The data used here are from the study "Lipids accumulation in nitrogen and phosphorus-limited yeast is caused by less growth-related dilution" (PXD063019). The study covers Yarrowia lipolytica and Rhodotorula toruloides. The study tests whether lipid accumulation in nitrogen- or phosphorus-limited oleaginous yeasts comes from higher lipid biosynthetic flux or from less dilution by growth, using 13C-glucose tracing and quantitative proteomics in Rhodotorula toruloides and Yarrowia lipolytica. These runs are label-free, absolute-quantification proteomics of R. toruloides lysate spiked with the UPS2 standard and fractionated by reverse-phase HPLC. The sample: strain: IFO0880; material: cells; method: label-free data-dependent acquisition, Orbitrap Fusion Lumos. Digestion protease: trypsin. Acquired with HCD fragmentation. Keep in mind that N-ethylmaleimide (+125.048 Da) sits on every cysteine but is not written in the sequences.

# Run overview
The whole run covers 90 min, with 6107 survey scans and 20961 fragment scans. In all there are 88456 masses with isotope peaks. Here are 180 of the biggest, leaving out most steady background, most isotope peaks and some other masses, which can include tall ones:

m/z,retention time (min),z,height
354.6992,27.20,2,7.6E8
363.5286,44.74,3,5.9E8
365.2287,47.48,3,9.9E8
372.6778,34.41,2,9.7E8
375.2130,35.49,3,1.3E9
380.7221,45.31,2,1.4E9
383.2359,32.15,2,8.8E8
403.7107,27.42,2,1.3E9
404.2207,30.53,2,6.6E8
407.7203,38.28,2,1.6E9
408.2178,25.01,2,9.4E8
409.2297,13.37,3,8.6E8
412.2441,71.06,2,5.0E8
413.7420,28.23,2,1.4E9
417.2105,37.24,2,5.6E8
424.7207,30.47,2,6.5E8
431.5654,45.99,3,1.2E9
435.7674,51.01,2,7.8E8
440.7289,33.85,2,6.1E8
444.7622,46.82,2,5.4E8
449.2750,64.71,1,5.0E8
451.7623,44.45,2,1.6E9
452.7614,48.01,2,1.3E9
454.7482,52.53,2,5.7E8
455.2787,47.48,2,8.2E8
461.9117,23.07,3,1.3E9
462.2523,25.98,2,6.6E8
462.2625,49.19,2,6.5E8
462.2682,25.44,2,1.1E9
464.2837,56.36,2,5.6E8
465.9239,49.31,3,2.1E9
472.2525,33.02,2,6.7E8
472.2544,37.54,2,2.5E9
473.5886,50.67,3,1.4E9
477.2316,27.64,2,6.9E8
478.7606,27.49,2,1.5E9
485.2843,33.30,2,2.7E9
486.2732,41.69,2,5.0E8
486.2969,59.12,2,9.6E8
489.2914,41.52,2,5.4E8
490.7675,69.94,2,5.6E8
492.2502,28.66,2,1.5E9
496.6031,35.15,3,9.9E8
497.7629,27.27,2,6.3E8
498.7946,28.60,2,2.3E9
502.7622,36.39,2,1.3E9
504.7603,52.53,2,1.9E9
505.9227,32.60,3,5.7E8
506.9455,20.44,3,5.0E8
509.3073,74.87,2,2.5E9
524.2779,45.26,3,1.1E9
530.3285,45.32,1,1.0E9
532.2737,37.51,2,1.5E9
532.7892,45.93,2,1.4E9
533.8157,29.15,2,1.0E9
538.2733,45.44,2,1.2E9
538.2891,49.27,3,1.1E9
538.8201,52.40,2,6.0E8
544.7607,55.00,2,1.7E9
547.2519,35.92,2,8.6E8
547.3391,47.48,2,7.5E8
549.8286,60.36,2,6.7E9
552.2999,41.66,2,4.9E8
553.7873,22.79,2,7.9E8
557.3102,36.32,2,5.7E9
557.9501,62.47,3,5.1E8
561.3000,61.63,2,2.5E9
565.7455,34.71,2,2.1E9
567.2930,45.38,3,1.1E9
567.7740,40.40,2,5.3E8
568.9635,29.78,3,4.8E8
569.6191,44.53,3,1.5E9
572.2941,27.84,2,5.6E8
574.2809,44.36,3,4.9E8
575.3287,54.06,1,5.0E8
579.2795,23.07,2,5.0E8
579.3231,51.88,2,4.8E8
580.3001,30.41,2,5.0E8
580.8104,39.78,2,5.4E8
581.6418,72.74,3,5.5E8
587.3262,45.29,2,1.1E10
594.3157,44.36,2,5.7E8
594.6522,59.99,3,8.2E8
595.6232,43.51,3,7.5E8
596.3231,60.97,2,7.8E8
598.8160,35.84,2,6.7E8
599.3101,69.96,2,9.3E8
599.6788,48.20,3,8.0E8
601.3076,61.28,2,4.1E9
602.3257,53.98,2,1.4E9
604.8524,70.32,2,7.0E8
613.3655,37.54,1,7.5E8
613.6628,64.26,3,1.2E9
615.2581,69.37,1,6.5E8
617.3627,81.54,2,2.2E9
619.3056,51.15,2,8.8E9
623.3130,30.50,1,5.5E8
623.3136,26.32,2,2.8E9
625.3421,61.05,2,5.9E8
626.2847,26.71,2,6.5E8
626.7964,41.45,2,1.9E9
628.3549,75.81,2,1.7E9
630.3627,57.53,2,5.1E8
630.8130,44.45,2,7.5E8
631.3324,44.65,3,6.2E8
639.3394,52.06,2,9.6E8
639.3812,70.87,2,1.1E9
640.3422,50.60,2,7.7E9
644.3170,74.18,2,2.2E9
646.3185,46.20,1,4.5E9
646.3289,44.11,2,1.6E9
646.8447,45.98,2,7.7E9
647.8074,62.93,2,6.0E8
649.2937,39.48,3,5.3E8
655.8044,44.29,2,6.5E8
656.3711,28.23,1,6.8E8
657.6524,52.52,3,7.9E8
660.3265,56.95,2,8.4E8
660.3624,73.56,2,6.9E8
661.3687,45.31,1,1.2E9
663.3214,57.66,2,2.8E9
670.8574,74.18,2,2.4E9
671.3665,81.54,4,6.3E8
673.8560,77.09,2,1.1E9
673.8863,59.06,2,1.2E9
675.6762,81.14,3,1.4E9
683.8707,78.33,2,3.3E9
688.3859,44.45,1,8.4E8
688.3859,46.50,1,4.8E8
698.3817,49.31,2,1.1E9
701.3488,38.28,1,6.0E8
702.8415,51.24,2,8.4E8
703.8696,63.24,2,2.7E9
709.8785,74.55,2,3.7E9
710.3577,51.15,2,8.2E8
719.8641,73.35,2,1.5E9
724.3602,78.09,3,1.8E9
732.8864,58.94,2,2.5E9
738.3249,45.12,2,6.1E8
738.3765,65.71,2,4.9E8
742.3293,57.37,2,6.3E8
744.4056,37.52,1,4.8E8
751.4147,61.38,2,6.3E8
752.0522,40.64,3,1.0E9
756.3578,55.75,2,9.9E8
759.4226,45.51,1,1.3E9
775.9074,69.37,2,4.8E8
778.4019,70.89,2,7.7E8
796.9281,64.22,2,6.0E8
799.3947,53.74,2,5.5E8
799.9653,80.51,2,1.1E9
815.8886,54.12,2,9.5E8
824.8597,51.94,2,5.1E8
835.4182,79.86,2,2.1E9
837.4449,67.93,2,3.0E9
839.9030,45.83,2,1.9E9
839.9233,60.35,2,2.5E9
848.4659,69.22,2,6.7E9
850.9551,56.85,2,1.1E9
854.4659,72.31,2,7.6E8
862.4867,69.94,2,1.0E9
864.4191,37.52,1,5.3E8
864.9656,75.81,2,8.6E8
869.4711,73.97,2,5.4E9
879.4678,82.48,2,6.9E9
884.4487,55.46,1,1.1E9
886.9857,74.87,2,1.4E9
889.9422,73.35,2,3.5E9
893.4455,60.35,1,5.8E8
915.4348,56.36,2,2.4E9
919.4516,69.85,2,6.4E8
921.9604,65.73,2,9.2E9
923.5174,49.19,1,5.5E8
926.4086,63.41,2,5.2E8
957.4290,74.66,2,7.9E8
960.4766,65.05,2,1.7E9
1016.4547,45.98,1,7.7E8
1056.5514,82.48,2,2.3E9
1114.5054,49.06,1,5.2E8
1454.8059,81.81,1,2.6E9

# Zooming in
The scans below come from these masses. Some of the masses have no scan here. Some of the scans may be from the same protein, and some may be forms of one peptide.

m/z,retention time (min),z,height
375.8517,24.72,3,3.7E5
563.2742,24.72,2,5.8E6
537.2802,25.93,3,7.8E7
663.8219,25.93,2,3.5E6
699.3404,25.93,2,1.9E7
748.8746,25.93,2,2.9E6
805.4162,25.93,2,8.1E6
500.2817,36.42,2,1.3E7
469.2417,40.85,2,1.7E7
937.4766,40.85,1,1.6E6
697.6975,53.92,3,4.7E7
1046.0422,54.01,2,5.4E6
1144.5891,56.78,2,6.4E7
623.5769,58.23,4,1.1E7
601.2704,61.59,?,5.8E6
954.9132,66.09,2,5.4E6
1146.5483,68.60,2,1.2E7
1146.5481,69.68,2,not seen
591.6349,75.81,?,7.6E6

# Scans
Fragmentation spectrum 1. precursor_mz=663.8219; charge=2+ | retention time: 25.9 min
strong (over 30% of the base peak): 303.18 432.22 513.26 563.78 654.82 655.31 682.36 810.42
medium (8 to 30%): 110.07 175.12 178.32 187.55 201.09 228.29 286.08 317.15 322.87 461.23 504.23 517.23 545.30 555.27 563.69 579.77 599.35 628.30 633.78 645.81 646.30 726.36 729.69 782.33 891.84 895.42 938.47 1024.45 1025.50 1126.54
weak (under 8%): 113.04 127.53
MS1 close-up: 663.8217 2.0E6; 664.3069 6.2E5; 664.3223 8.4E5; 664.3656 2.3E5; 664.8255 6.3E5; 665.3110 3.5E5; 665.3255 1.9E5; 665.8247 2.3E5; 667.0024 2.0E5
Proposed peptide: AETSQQHLEQR
ID confidence: very high, 99%
Protein: BY PROTMAP: gi|472585579|gb|EMS23130.1| nucleoprotein TPR [Rhodosporidium toruloides NP11] gi|647400737|emb|CDR46462.1| RHTO0S12e04720g1_1 [Rhodosporidium toruloides] (FGENESH: predicted gene_14.70, A0A0K3CLX6)
Peaks accounted for: 175.12 (y1), 303.18 (y2), 432.22 (y3), 545.30 (y4), 682.36 (y5), 810.42 (y6), 938.47 (y7), 1025.50 (y8), 513.26 (y8²⁺), 1126.54 (y9), 563.78 (y9²⁺), 628.30 (y10²⁺), 201.09 (b2), 517.23 (b5), 782.33 (b7), 895.42 (b8), 1024.45 (b9), 461.23 (y7-NH3²⁺), 555.27 (y9-NH3²⁺), 504.23 (b9-NH3²⁺), 654.82 (p-H2O²⁺), 655.31 (p-NH3²⁺), 317.15 (internal TSQ), 110.07 (imm H)

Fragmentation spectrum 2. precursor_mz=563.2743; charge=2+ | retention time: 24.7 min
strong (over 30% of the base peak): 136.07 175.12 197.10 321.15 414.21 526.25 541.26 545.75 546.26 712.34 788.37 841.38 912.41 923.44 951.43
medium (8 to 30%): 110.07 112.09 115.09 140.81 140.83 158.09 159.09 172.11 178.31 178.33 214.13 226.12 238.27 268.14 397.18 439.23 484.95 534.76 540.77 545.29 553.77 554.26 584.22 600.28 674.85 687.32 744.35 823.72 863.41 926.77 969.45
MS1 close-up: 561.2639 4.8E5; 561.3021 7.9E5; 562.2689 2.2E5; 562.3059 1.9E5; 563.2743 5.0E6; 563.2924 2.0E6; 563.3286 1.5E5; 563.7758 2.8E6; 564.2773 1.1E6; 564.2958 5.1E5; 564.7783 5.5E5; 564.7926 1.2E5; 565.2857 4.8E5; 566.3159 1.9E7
Proposed peptide: GRAEWSTYR
ID confidence: very high, 99%
Protein: BY PROTMAP: gi|472585579|gb|EMS23130.1| nucleoprotein TPR [Rhodosporidium toruloides NP11] gi|647400737|emb|CDR46462.1| RHTO0S12e04720g1_1 [Rhodosporidium toruloides] (FGENESH: predicted gene_14.70, A0A0K3CLX6)
Peaks accounted for: 175.12 (y1), 439.23 (y3), 526.25 (y4), 712.34 (y5), 841.38 (y6), 912.41 (y7), 534.76 (y8²⁺), 214.13 (b2), 414.21 (b4), 600.28 (b5), 687.32 (b6), 788.37 (b7), 951.43 (b8), 158.09 (y1-NH3), 321.15 (y2-NH3), 197.10 (b2-NH3), 268.14 (b3-NH3), 397.18 (b4-NH3), 923.44 (a8), 554.26 (p-H2O²⁺), 112.09 (imm R-NH3), 136.07 (imm Y), 159.09 (imm W)

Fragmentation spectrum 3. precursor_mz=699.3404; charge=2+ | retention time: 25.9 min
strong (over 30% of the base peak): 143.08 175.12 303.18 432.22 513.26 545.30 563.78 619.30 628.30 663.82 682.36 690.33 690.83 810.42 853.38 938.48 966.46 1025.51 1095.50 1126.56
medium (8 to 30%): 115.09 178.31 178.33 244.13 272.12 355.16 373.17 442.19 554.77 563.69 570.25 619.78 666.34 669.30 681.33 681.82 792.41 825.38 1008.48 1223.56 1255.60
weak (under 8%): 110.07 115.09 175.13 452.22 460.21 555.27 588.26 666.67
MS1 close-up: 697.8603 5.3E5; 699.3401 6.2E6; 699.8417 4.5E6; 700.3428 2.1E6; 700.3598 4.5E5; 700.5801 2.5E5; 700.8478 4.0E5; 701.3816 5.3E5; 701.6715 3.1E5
Compared with scan 1, this peptide measures about 71.04 Da heavier. The two peak together, so the shorter may have broken off the longer in the ion source. Shared peaks include that scan's y5, y6, y7, y8, y8²⁺, y9, y9²⁺ and y10²⁺. Shifted by that mass: that scan's b2 to 272.12 (b3 here), b5 to 588.26 (b6 here), b7 to 853.38 (b8 here), b8 to 966.46 (b9 here), b9 to 1095.50 (b10 here).
Proposed peptide: AAETSQQHLEQR
ID confidence: very high, 99%
Protein: BY PROTMAP: gi|472585579|gb|EMS23130.1| nucleoprotein TPR [Rhodosporidium toruloides NP11] gi|647400737|emb|CDR46462.1| RHTO0S12e04720g1_1 [Rhodosporidium toruloides] (FGENESH: predicted gene_14.70, A0A0K3CLX6)
Peaks accounted for: 175.12 (y1), 303.18 (y2), 432.22 (y3), 545.30 (y4), 682.36 (y5), 810.42 (y6), 938.48 (y7), 1025.51 (y8), 513.26 (y8²⁺), 1126.56 (y9), 563.78 (y9²⁺), 1255.60 (y10), 628.30 (y10²⁺), 663.82 (y11²⁺), 143.08 (b2), 272.12 (b3), 373.17 (b4), 588.26 (b6), 853.38 (b8), 966.46 (b9), 1095.50 (b10), 1223.56 (b11), 792.41 (y6-H2O), 1008.48 (y8-NH3), 554.77 (y9-H2O²⁺), 555.27 (y9-NH3²⁺), 619.30 (y10-H2O²⁺), 619.78 (y10-NH3²⁺), 355.16 (b4-H2O), 442.19 (b5-H2O), 570.25 (b6-H2O), 115.09 (a2), 244.13 (a3), 825.38 (a8), 690.33 (p-H2O²⁺), 690.83 (p-NH3²⁺), 110.07 (imm H)

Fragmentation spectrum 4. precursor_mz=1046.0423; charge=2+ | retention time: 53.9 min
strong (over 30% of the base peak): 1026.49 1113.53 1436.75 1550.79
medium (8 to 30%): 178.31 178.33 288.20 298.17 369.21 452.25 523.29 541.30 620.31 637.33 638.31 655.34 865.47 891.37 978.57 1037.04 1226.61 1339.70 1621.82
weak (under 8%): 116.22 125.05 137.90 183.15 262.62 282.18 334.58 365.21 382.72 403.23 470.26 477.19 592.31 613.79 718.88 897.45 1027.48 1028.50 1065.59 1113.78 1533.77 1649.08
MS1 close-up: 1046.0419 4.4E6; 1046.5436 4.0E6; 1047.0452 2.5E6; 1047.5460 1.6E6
Proposed peptide: SPLATANPIISPSTSNHDLR
ID confidence: very high, 99%
Protein: BY PROTMAP: gi|342319617|gb|EGU11564.1| putative Cyclin binding protein [Rhodotorula glutinis ATCC 204091] (FGENESH: predicted gene_6.109, A0A0K3CJJ1)
Peaks accounted for: 288.20 (y2), 403.23 (y3), 1026.49 (y9), 1113.53 (y10), 1226.61 (y11), 1339.70 (y12), 1436.75 (y13), 718.88 (y13²⁺), 1550.79 (y14), 1621.82 (y15), 298.17 (b3), 369.21 (b4), 470.26 (b5), 541.30 (b6), 655.34 (b7), 865.47 (b9), 978.57 (b10), 1065.59 (b11), 452.25 (b5-H2O), 523.29 (b6-H2O), 637.33 (b7-H2O), 638.31 (b7-NH3), 1533.77 (b16-H2O), 1037.04 (p-H2O²⁺), 282.18 (internal PLA)

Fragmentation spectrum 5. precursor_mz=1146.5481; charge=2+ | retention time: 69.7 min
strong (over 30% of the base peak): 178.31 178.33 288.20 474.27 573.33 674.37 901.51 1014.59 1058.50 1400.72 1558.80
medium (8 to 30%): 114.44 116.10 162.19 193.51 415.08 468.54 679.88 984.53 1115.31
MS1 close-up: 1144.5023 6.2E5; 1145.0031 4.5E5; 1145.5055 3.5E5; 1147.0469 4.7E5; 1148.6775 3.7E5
Proposed peptide: SASGESSQSAEEQLQVTVADLR
ID confidence: high, 90%
Protein: BY PROTMAP: gi|472585579|gb|EMS23130.1| nucleoprotein TPR [Rhodosporidium toruloides NP11] gi|647400737|emb|CDR46462.1| RHTO0S12e04720g1_1 [Rhodosporidium toruloides] (FGENESH: predicted gene_14.70, A0A0K3CLX6)
Peaks accounted for: 288.20 (y2), 474.27 (y4), 573.33 (y5), 674.37 (y6), 901.51 (y8), 1014.59 (y9), 1400.72 (y12), 1558.80 (y14), 1058.50 (y20-H2O²⁺)

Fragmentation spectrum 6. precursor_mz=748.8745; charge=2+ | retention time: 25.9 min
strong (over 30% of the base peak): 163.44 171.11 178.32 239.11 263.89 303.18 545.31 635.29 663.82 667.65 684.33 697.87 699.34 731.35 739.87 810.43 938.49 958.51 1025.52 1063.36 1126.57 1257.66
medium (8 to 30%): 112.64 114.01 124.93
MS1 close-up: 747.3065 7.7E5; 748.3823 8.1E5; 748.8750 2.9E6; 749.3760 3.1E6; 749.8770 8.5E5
Relative to scan 3, this peptide measures about 99.07 Da heavier. The two peak together, so the shorter may have broken off the longer in the ion source. Recurring here: scan 3's y2, y4, y6, y7, y8, y9 and y11²⁺.
Proposed peptide: VAAETSQQHLEQR
ID confidence: very high, 99%
Protein: BY PROTMAP: gi|472585579|gb|EMS23130.1| nucleoprotein TPR [Rhodosporidium toruloides NP11] gi|647400737|emb|CDR46462.1| RHTO0S12e04720g1_1 [Rhodosporidium toruloides] (FGENESH: predicted gene_14.70, A0A0K3CLX6)
Peaks accounted for: 303.18 (y2), 545.31 (y4), 810.43 (y6), 938.49 (y7), 1025.52 (y8), 1126.57 (y9), 663.82 (y11²⁺), 699.34 (y12²⁺), 171.11 (b2), 739.87 (p-H2O²⁺)

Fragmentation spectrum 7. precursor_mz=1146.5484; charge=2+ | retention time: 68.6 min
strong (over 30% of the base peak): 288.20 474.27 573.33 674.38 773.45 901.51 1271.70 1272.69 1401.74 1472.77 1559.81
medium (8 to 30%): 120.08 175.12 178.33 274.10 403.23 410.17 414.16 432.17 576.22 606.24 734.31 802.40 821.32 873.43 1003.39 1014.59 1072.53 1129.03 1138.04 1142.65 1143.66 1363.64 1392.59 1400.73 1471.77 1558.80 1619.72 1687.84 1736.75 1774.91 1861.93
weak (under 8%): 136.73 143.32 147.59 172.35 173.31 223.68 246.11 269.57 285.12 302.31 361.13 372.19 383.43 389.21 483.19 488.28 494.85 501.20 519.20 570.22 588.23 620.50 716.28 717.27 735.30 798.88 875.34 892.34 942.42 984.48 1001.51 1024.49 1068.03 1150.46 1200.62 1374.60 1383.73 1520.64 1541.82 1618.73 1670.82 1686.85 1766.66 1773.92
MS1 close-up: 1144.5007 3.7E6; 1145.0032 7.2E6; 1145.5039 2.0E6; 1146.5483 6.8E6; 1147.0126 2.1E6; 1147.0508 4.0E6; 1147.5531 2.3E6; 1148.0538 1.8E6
The same precursor as scan 5. The peaks in common include scan 5's y2, y4, y5, y6, y8, y9, y12 and y14.
Proposed peptide: SASGESSQSAEEQLQVTVADLR
ID confidence: very high, 99%
Protein: BY PROTMAP: gi|472585579|gb|EMS23130.1| nucleoprotein TPR [Rhodosporidium toruloides NP11] gi|647400737|emb|CDR46462.1| RHTO0S12e04720g1_1 [Rhodosporidium toruloides] (FGENESH: predicted gene_14.70, A0A0K3CLX6)
Peaks accounted for: 175.12 (y1), 288.20 (y2), 403.23 (y3), 474.27 (y4), 573.33 (y5), 674.38 (y6), 773.45 (y7), 901.51 (y8), 1014.59 (y9), 1142.65 (y10), 1271.70 (y11), 1400.73 (y12), 1471.77 (y13), 1558.80 (y14), 1686.85 (y15), 1773.92 (y16), 246.11 (b3), 432.17 (b5), 519.20 (b6), 606.24 (b7), 734.31 (b8), 821.32 (b9), 1150.46 (b12), 1618.73 (b16), 1383.73 (y12-NH3), 285.12 (b4-H2O), 414.16 (b5-H2O), 501.20 (b6-H2O), 588.23 (b7-H2O), 716.28 (b8-H2O), 717.27 (b8-NH3), 875.34 (b10-NH3), 1003.39 (b11-H2O), 1138.04 (p-NH3²⁺), 274.10 (internal SGE), 361.13 (internal SGES), 1143.66 (y10 13C), 1272.69 (y11 13C), 1559.81 (y14 13C)

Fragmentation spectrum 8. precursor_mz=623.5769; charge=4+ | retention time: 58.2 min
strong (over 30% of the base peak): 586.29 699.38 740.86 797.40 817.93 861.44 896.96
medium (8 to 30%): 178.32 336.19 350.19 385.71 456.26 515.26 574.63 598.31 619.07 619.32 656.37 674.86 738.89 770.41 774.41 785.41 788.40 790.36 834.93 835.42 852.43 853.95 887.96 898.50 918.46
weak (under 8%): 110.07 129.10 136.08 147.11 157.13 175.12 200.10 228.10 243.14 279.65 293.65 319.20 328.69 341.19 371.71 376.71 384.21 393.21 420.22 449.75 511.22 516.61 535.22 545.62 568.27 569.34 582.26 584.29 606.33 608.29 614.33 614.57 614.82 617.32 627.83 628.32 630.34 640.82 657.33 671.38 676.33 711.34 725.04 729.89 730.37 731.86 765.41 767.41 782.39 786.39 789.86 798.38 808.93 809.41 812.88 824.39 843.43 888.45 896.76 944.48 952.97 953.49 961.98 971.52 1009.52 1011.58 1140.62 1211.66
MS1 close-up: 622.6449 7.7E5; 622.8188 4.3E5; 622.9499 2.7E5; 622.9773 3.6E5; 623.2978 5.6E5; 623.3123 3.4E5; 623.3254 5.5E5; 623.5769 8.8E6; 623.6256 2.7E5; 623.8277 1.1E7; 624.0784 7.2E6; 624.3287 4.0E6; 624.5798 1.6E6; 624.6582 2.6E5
Proposed peptide: SRVGDALASSAQHAELLESIHTAK
ID confidence: very high, 99%
Protein: BY PROTMAP: gi|472585579|gb|EMS23130.1| nucleoprotein TPR [Rhodosporidium toruloides NP11] gi|647400737|emb|CDR46462.1| RHTO0S12e04720g1_1 [Rhodosporidium toruloides] (FGENESH: predicted gene_14.70, A0A0K3CLX6)
Peaks accounted for: 147.11 (y1), 319.20 (y3), 456.26 (y4), 569.34 (y5), 656.37 (y6), 328.69 (y6²⁺), 785.41 (y7), 393.21 (y7²⁺), 898.50 (y8), 449.75 (y8²⁺), 1011.58 (y9), 1140.62 (y10), 1211.66 (y11), 606.33 (y11²⁺), 674.86 (y12²⁺), 738.89 (y13²⁺), 774.41 (y14²⁺), 516.61 (y14³⁺), 817.93 (y15²⁺), 545.62 (y15³⁺), 861.44 (y16²⁺), 574.63 (y16³⁺), 896.96 (y17²⁺), 598.31 (y17³⁺), 515.26 (b5), 586.29 (b6), 293.65 (b6²⁺), 699.38 (b7), 350.19 (b7²⁺), 770.41 (b8), 385.71 (b8²⁺), 944.48 (b10), 640.82 (b13²⁺), 676.33 (b14²⁺), 740.86 (b15²⁺), 797.40 (b16²⁺), 853.95 (b17²⁺), 918.46 (b18²⁺), 961.98 (b19²⁺), 725.04 (b21³⁺), 782.39 (b23³⁺), 129.10 (y1-H2O), 767.41 (y7-H2O), 384.21 (y7-H2O²⁺), 729.89 (y13-H2O²⁺), 730.37 (y13-NH3²⁺), 765.41 (y14-H2O²⁺), 808.93 (y15-H2O²⁺), 809.41 (y15-NH3²⁺), 852.43 (y16-H2O²⁺), 887.96 (y17-H2O²⁺), 888.45 (y17-NH3²⁺), 341.19 (b7-H2O²⁺), 376.71 (b8-H2O²⁺), 420.22 (b9-H2O²⁺), 731.86 (b15-H2O²⁺), 788.40 (b16-H2O²⁺), 952.97 (b19-H2O²⁺), 1009.52 (b20-H2O²⁺), 671.38 (a7), 619.07 (p-H2O⁴⁺), 619.32 (p-NH3⁴⁺), 200.10 (internal AQ), 243.14 (internal EL), 110.07 (imm H)

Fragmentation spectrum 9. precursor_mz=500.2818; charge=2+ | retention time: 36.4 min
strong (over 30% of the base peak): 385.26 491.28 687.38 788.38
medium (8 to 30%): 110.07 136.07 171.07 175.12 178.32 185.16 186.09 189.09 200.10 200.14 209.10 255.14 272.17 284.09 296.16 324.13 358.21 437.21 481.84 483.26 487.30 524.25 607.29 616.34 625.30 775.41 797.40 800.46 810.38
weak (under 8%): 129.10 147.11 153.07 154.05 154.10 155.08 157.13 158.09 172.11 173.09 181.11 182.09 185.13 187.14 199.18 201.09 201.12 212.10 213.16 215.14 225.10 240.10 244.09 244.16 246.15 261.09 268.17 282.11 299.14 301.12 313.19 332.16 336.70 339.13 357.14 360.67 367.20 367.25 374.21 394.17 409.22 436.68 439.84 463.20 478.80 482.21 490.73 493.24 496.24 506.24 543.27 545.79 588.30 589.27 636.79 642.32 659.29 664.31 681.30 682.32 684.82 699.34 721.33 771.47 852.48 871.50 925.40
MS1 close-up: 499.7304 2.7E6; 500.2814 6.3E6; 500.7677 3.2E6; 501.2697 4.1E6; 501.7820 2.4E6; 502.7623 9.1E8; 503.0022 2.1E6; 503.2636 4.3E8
Proposed peptide: QALAELQAR
ID confidence: very high, 99%
Protein: BY PROTMAP: gi|472585579|gb|EMS23130.1| nucleoprotein TPR [Rhodosporidium toruloides NP11] gi|647400737|emb|CDR46462.1| RHTO0S12e04720g1_1 [Rhodosporidium toruloides] (FGENESH: predicted gene_14.70, A0A0K3CLX6)
Peaks accounted for: 175.12 (y1), 246.15 (y2), 374.21 (y3), 487.30 (y4), 616.34 (y5), 687.38 (y6), 800.46 (y7), 871.50 (y8), 200.10 (b2), 313.19 (b3), 158.09 (y1-NH3), 182.09 (b2-H2O), 296.16 (b3-NH3), 367.20 (b4-NH3), 496.24 (b5-NH3), 172.11 (a2), 491.28 (p-H2O²⁺)

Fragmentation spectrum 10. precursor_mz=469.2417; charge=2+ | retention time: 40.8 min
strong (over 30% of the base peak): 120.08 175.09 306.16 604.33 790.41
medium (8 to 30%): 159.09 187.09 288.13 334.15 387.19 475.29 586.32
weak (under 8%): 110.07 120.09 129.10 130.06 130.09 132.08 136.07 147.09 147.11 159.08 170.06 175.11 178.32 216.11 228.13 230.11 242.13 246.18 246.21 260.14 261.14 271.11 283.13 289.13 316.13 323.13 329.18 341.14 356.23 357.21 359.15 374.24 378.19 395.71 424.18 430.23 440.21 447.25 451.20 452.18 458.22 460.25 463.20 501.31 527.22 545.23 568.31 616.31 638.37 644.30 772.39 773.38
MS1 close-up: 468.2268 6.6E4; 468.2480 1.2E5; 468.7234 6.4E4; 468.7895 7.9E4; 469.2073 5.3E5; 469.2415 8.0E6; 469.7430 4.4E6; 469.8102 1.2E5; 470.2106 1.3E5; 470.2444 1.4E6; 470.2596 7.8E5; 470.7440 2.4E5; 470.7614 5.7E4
Proposed peptide: FWETQVK
ID confidence: very high, 99%
Protein: BY PROTMAP: gi|342319617|gb|EGU11564.1| putative Cyclin binding protein [Rhodotorula glutinis ATCC 204091] (FGENESH: predicted gene_6.109, A0A0K3CJJ1)
Peaks accounted for: 147.11 (y1), 246.18 (y2), 374.24 (y3), 475.29 (y4), 604.33 (y5), 790.41 (y6), 395.71 (y6²⁺), 334.15 (b2), 463.20 (b3), 129.10 (y1-H2O), 130.09 (y1-NH3), 356.23 (y3-H2O), 357.21 (y3-NH3), 586.32 (y5-H2O), 772.39 (y6-H2O), 773.38 (y6-NH3), 387.19 (y6-NH3²⁺), 306.16 (a2), 228.13 (internal QV), 230.11 (internal TQ), 288.13 (internal WE-CO), 316.13 (internal WE), 329.18 (internal TQV), 341.14 (internal ETQ-H2O), 359.15 (internal ETQ), 458.22 (internal ETQV), 545.23 (internal WETQ), 120.08 (imm F), 159.09 (imm W)

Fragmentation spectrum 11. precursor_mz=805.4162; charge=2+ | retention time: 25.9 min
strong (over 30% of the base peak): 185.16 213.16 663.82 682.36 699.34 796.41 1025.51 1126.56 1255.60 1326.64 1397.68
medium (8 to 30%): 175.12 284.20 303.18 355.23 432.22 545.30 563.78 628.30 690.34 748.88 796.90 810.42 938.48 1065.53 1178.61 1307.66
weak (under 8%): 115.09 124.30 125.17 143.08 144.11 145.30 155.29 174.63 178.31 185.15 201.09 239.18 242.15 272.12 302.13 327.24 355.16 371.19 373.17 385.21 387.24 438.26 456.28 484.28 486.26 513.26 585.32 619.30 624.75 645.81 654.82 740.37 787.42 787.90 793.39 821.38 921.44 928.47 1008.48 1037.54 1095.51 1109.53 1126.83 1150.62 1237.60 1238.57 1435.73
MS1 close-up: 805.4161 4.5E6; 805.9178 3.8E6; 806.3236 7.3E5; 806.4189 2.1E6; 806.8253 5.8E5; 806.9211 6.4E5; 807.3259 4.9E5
Compared with scan 6, this peptide measures about 113.08 Da heavier. The two peak together, so the shorter may have broken off the longer in the ion source. The peaks in common include scan 6's y2, y4, y6, y7, y8, y9, y11²⁺ and y12²⁺. Shifted by that mass: scan 6's b2 to 284.20 (b3 here).
Proposed peptide: LVAAETSQQHLEQR
ID confidence: very high, 99%
Protein: BY PROTMAP: gi|472585579|gb|EMS23130.1| nucleoprotein TPR [Rhodosporidium toruloides NP11] gi|647400737|emb|CDR46462.1| RHTO0S12e04720g1_1 [Rhodosporidium toruloides] (FGENESH: predicted gene_14.70, A0A0K3CLX6)
Peaks accounted for: 175.12 (y1), 303.18 (y2), 432.22 (y3), 545.30 (y4), 682.36 (y5), 810.42 (y6), 938.48 (y7), 1025.51 (y8), 513.26 (y8²⁺), 1126.56 (y9), 563.78 (y9²⁺), 1255.60 (y10), 628.30 (y10²⁺), 1326.64 (y11), 663.82 (y11²⁺), 1397.68 (y12), 699.34 (y12²⁺), 748.88 (y13²⁺), 213.16 (b2), 284.20 (b3), 355.23 (b4), 484.28 (b5), 585.32 (b6), 928.47 (b9), 1065.53 (b10), 1178.61 (b11), 1307.66 (b12), 1435.73 (b13), 793.39 (y6-NH3), 1008.48 (y8-NH3), 1109.53 (y9-NH3), 1237.60 (y10-H2O), 1238.57 (y10-NH3), 619.30 (y10-H2O²⁺), 654.82 (y11-H2O²⁺), 690.34 (y12-H2O²⁺), 740.37 (y13-NH3²⁺), 185.16 (a2), 327.24 (a4), 456.28 (a5), 1037.54 (a10), 1150.62 (a11), 796.41 (p-H2O²⁺), 796.90 (p-NH3²⁺), 115.09 (internal AA-CO), 143.08 (internal AA), 201.09 (internal AE), 242.15 (internal VAA), 272.12 (internal AAE), 302.13 (internal AET), 371.19 (internal LEQ), 373.17 (internal AAET)

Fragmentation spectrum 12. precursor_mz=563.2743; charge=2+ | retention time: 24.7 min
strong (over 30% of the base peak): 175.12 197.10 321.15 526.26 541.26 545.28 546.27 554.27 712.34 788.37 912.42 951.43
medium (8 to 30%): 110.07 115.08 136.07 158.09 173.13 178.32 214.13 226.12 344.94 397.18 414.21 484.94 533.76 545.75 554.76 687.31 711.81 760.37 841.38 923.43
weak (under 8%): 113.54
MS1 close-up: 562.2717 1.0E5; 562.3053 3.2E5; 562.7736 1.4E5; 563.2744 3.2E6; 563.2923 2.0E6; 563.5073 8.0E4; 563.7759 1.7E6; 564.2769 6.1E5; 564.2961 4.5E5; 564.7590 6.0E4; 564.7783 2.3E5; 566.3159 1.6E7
The same precursor as scan 2 and at about the same time. Recurring here: scan 2's b6, b7, b8, y1, y4, y5, y6 and y7.
Proposed peptide: GRAEWSTYR
ID confidence: very high, 99%
Protein: BY PROTMAP: gi|472585579|gb|EMS23130.1| nucleoprotein TPR [Rhodosporidium toruloides NP11] gi|647400737|emb|CDR46462.1| RHTO0S12e04720g1_1 [Rhodosporidium toruloides] (FGENESH: predicted gene_14.70, A0A0K3CLX6)
Peaks accounted for: 175.12 (y1), 526.26 (y4), 712.34 (y5), 841.38 (y6), 912.42 (y7), 214.13 (b2), 414.21 (b4), 687.31 (b6), 788.37 (b7), 951.43 (b8), 158.09 (y1-NH3), 321.15 (y2-NH3), 197.10 (b2-NH3), 397.18 (b4-NH3), 760.37 (a7), 923.43 (a8), 554.27 (p-H2O²⁺), 554.76 (p-NH3²⁺), 136.07 (imm Y)

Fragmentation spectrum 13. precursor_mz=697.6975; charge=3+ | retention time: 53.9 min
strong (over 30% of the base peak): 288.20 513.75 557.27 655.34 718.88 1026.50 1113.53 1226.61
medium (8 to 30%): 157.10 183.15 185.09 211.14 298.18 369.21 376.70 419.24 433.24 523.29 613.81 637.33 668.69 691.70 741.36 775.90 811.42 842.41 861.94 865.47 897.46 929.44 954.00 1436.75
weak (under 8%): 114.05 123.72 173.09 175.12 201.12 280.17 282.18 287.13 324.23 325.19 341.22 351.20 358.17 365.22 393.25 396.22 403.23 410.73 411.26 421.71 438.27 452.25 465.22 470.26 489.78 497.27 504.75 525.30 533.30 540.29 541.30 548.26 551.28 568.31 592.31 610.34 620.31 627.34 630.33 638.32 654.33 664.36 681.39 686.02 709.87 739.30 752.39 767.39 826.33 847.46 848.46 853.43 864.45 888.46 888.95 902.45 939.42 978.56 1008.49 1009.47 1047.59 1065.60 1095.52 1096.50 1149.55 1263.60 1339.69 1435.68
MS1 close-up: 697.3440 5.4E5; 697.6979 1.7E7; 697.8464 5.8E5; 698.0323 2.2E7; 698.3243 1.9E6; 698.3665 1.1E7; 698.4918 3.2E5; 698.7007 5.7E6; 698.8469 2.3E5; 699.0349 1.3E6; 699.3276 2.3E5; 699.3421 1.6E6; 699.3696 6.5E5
Same neutral mass as scan 4, at another charge and at about the same time. The peaks in common include scan 4's y2, y3, y9, y10, y11, y12, y13 and y13²⁺.
Proposed peptide: SPLATANPIISPSTSNHDLR
ID confidence: moderate, 80%
Could also be: PSLATANPIISPSTSNHDLR, very low, 20%
Protein: BY PROTMAP: gi|342319617|gb|EGU11564.1| putative Cyclin binding protein [Rhodotorula glutinis ATCC 204091] (FGENESH: predicted gene_6.109, A0A0K3CJJ1), if the peptide is right
Fragments explained for the leading candidate: 175.12 (y1), 288.20 (y2), 403.23 (y3), 540.29 (y4), 654.33 (y5), 741.36 (y6), 842.41 (y7), 421.71 (y7²⁺), 929.44 (y8), 465.22 (y8²⁺), 1026.50 (y9), 513.75 (y9²⁺), 1113.53 (y10), 557.27 (y10²⁺), 1226.61 (y11), 613.81 (y11²⁺), 1339.69 (y12), 1436.75 (y13), 718.88 (y13²⁺), 775.90 (y14²⁺), 811.42 (y15²⁺), 861.94 (y16²⁺), 897.46 (y17²⁺), 954.00 (y18²⁺), 668.69 (y19³⁺), 185.09 (b2), 298.18 (b3), 369.21 (b4), 470.26 (b5), 541.30 (b6), 655.34 (b7), 752.39 (b8), 865.47 (b9), 978.56 (b10), 1065.60 (b11), 902.45 (b18²⁺), 1008.49 (y9-H2O), 1009.47 (y9-NH3), 504.75 (y9-H2O²⁺), 1095.52 (y10-H2O), 1096.50 (y10-NH3), 548.26 (y10-H2O²⁺), 709.87 (y13-H2O²⁺), 767.39 (y14-NH3²⁺), 853.43 (y16-NH3²⁺), 888.46 (y17-H2O²⁺), 888.95 (y17-NH3²⁺), 280.17 (b3-H2O), 351.20 (b4-H2O), 452.25 (b5-H2O), 523.29 (b6-H2O), 637.33 (b7-H2O), 638.32 (b7-NH3), 847.46 (b9-H2O), 848.46 (b9-NH3), 1047.59 (b11-H2O), 157.10 (a2), 341.22 (a4), 627.34 (a7), 691.70 (p-H2O³⁺), 173.09 (internal AT), 183.15 (internal PL-CO), 201.12 (internal IS), 211.14 (internal PL), 282.18 (internal PLA), 287.13 (internal TAN), 324.23 (internal PII), 325.19 (internal NPI), 358.17 (internal ATAN), 396.22 (internal ANPI), 411.26 (internal PIIS), 438.27 (internal NPII), 568.31 (internal PLATAN)

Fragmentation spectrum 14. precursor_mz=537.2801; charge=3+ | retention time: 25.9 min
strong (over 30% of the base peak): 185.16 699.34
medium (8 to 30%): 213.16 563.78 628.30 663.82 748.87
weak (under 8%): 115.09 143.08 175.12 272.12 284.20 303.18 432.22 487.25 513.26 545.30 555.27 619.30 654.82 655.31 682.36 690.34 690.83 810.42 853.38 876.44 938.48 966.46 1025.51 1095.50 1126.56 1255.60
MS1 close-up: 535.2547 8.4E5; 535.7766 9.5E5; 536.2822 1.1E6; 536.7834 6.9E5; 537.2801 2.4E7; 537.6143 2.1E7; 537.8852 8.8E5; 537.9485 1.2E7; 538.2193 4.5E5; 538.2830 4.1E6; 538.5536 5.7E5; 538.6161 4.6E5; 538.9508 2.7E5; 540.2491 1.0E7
The same neutral mass as scan 11, in a different charge state and at about the same time. Shared peaks include scan 11's y8²⁺, y9, y9²⁺, y10, y10²⁺, y11²⁺, y12²⁺ and y13²⁺.
Proposed peptide: LVAAETSQQHLEQR
ID confidence: very high, 99%
Protein: BY PROTMAP: gi|472585579|gb|EMS23130.1| nucleoprotein TPR [Rhodosporidium toruloides NP11] gi|647400737|emb|CDR46462.1| RHTO0S12e04720g1_1 [Rhodosporidium toruloides] (FGENESH: predicted gene_14.70, A0A0K3CLX6)
Peaks accounted for: 175.12 (y1), 303.18 (y2), 432.22 (y3), 545.30 (y4), 682.36 (y5), 810.42 (y6), 938.48 (y7), 1025.51 (y8), 513.26 (y8²⁺), 1126.56 (y9), 563.78 (y9²⁺), 1255.60 (y10), 628.30 (y10²⁺), 663.82 (y11²⁺), 699.34 (y12²⁺), 748.87 (y13²⁺), 213.16 (b2), 284.20 (b3), 555.27 (y9-NH3²⁺), 619.30 (y10-H2O²⁺), 654.82 (y11-H2O²⁺), 655.31 (y11-NH3²⁺), 690.34 (y12-H2O²⁺), 690.83 (y12-NH3²⁺), 185.16 (a2), 115.09 (internal AA-CO), 143.08 (internal AA), 272.12 (internal AAE)

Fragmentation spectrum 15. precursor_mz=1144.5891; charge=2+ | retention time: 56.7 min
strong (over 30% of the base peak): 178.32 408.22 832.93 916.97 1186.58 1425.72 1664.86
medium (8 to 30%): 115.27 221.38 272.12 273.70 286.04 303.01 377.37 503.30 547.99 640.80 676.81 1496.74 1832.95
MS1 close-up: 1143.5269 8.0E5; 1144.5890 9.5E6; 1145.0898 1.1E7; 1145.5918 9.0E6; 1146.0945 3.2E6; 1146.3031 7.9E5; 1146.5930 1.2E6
Proposed peptide: LAEAAPAPAAPAAPTEEQIAEAAK
ID confidence: low, 60%
Protein: BY PROTMAP: gi|472585579|gb|EMS23130.1| nucleoprotein TPR [Rhodosporidium toruloides NP11] gi|647400737|emb|CDR46462.1| RHTO0S12e04720g1_1 [Rhodosporidium toruloides] (FGENESH: predicted gene_14.70, A0A0K3CLX6), if the peptide is right
Peaks accounted for: 1186.58 (y11), 1425.72 (y14), 1496.74 (y15), 1664.86 (y17), 832.93 (y17²⁺), 1832.95 (y19), 916.97 (y19²⁺), 408.22 (internal PAPAA)

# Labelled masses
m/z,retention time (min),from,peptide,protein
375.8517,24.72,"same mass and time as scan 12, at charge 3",GRAEWSTYR,BY PROTMAP: gi|472585579|gb|EMS23130.1| nucleoprotein TPR [Rhodosporidium toruloides NP11] gi|647400737|emb|CDR46462.1| RHTO0S12e04720g1_1 [Rhodosporidium toruloides] (A0A0K3CLX6)
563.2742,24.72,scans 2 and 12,GRAEWSTYR,BY PROTMAP: gi|472585579|gb|EMS23130.1| nucleoprotein TPR [Rhodosporidium toruloides NP11] gi|647400737|emb|CDR46462.1| RHTO0S12e04720g1_1 [Rhodosporidium toruloides] (A0A0K3CLX6)
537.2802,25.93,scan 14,LVAAETSQQHLEQR,BY PROTMAP: gi|472585579|gb|EMS23130.1| nucleoprotein TPR [Rhodosporidium toruloides NP11] gi|647400737|emb|CDR46462.1| RHTO0S12e04720g1_1 [Rhodosporidium toruloides] (A0A0K3CLX6)
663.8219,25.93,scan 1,AETSQQHLEQR,BY PROTMAP: gi|472585579|gb|EMS23130.1| nucleoprotein TPR [Rhodosporidium toruloides NP11] gi|647400737|emb|CDR46462.1| RHTO0S12e04720g1_1 [Rhodosporidium toruloides] (A0A0K3CLX6)
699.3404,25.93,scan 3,AAETSQQHLEQR,BY PROTMAP: gi|472585579|gb|EMS23130.1| nucleoprotein TPR [Rhodosporidium toruloides NP11] gi|647400737|emb|CDR46462.1| RHTO0S12e04720g1_1 [Rhodosporidium toruloides] (A0A0K3CLX6)
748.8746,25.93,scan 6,VAAETSQQHLEQR,BY PROTMAP: gi|472585579|gb|EMS23130.1| nucleoprotein TPR [Rhodosporidium toruloides NP11] gi|647400737|emb|CDR46462.1| RHTO0S12e04720g1_1 [Rhodosporidium toruloides] (A0A0K3CLX6)
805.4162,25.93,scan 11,LVAAETSQQHLEQR,BY PROTMAP: gi|472585579|gb|EMS23130.1| nucleoprotein TPR [Rhodosporidium toruloides NP11] gi|647400737|emb|CDR46462.1| RHTO0S12e04720g1_1 [Rhodosporidium toruloides] (A0A0K3CLX6)
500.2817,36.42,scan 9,QALAELQAR,BY PROTMAP: gi|472585579|gb|EMS23130.1| nucleoprotein TPR [Rhodosporidium toruloides NP11] gi|647400737|emb|CDR46462.1| RHTO0S12e04720g1_1 [Rhodosporidium toruloides] (A0A0K3CLX6)
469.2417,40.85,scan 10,FWETQVK,BY PROTMAP: gi|342319617|gb|EGU11564.1| putative Cyclin binding protein [Rhodotorula glutinis ATCC 204091] (A0A0K3CJJ1)
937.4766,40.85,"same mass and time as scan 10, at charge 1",FWETQVK,BY PROTMAP: gi|342319617|gb|EGU11564.1| putative Cyclin binding protein [Rhodotorula glutinis ATCC 204091] (A0A0K3CJJ1)
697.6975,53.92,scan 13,SPLATANPIISPSTSNHDLR (uncertain),"BY PROTMAP: gi|342319617|gb|EGU11564.1| putative Cyclin binding protein [Rhodotorula glutinis ATCC 204091] (A0A0K3CJJ1), if the peptide is right"
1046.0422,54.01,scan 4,SPLATANPIISPSTSNHDLR,BY PROTMAP: gi|342319617|gb|EGU11564.1| putative Cyclin binding protein [Rhodotorula glutinis ATCC 204091] (A0A0K3CJJ1)
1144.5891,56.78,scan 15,LAEAAPAPAAPAAPTEEQIAEAAK (uncertain),"BY PROTMAP: gi|472585579|gb|EMS23130.1| nucleoprotein TPR [Rhodosporidium toruloides NP11] gi|647400737|emb|CDR46462.1| RHTO0S12e04720g1_1 [Rhodosporidium toruloides] (A0A0K3CLX6), if the peptide is right"
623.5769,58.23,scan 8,SRVGDALASSAQHAELLESIHTAK,BY PROTMAP: gi|472585579|gb|EMS23130.1| nucleoprotein TPR [Rhodosporidium toruloides NP11] gi|647400737|emb|CDR46462.1| RHTO0S12e04720g1_1 [Rhodosporidium toruloides] (A0A0K3CLX6)
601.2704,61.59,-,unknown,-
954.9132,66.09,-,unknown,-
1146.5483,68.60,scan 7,SASGESSQSAEEQLQVTVADLR,BY PROTMAP: gi|472585579|gb|EMS23130.1| nucleoprotein TPR [Rhodosporidium toruloides NP11] gi|647400737|emb|CDR46462.1| RHTO0S12e04720g1_1 [Rhodosporidium toruloides] (A0A0K3CLX6)
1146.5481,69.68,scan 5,SASGESSQSAEEQLQVTVADLR,BY PROTMAP: gi|472585579|gb|EMS23130.1| nucleoprotein TPR [Rhodosporidium toruloides NP11] gi|647400737|emb|CDR46462.1| RHTO0S12e04720g1_1 [Rhodosporidium toruloides] (A0A0K3CLX6)
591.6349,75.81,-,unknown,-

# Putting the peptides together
- Scans 1, 2, 3, 5, 6, 7, 8, 9, 11, 12 and 14: 8 peptides of BY PROTMAP: gi|472585579|gb|EMS23130.1| nucleoprotein TPR [Rhodosporidium toruloides NP11] gi|647400737|emb|CDR46462.1| RHTO0S12e04720g1_1 [Rhodosporidium toruloides] (FGENESH: predicted gene_14.70, A0A0K3CLX6). These scans cover residues 184-192, 864-877, 899-920, 1234-1257 and 1440-1448 of its 1950 residues. Scan 15 may belong here too.
- Scans 4 and 10: 2 peptides of BY PROTMAP: gi|342319617|gb|EGU11564.1| putative Cyclin binding protein [Rhodotorula glutinis ATCC 204091] (FGENESH: predicted gene_6.109, A0A0K3CJJ1). These scans cover residues 957-976 and 1324-1330 of its 2193 residues. Scan 13 may belong here too.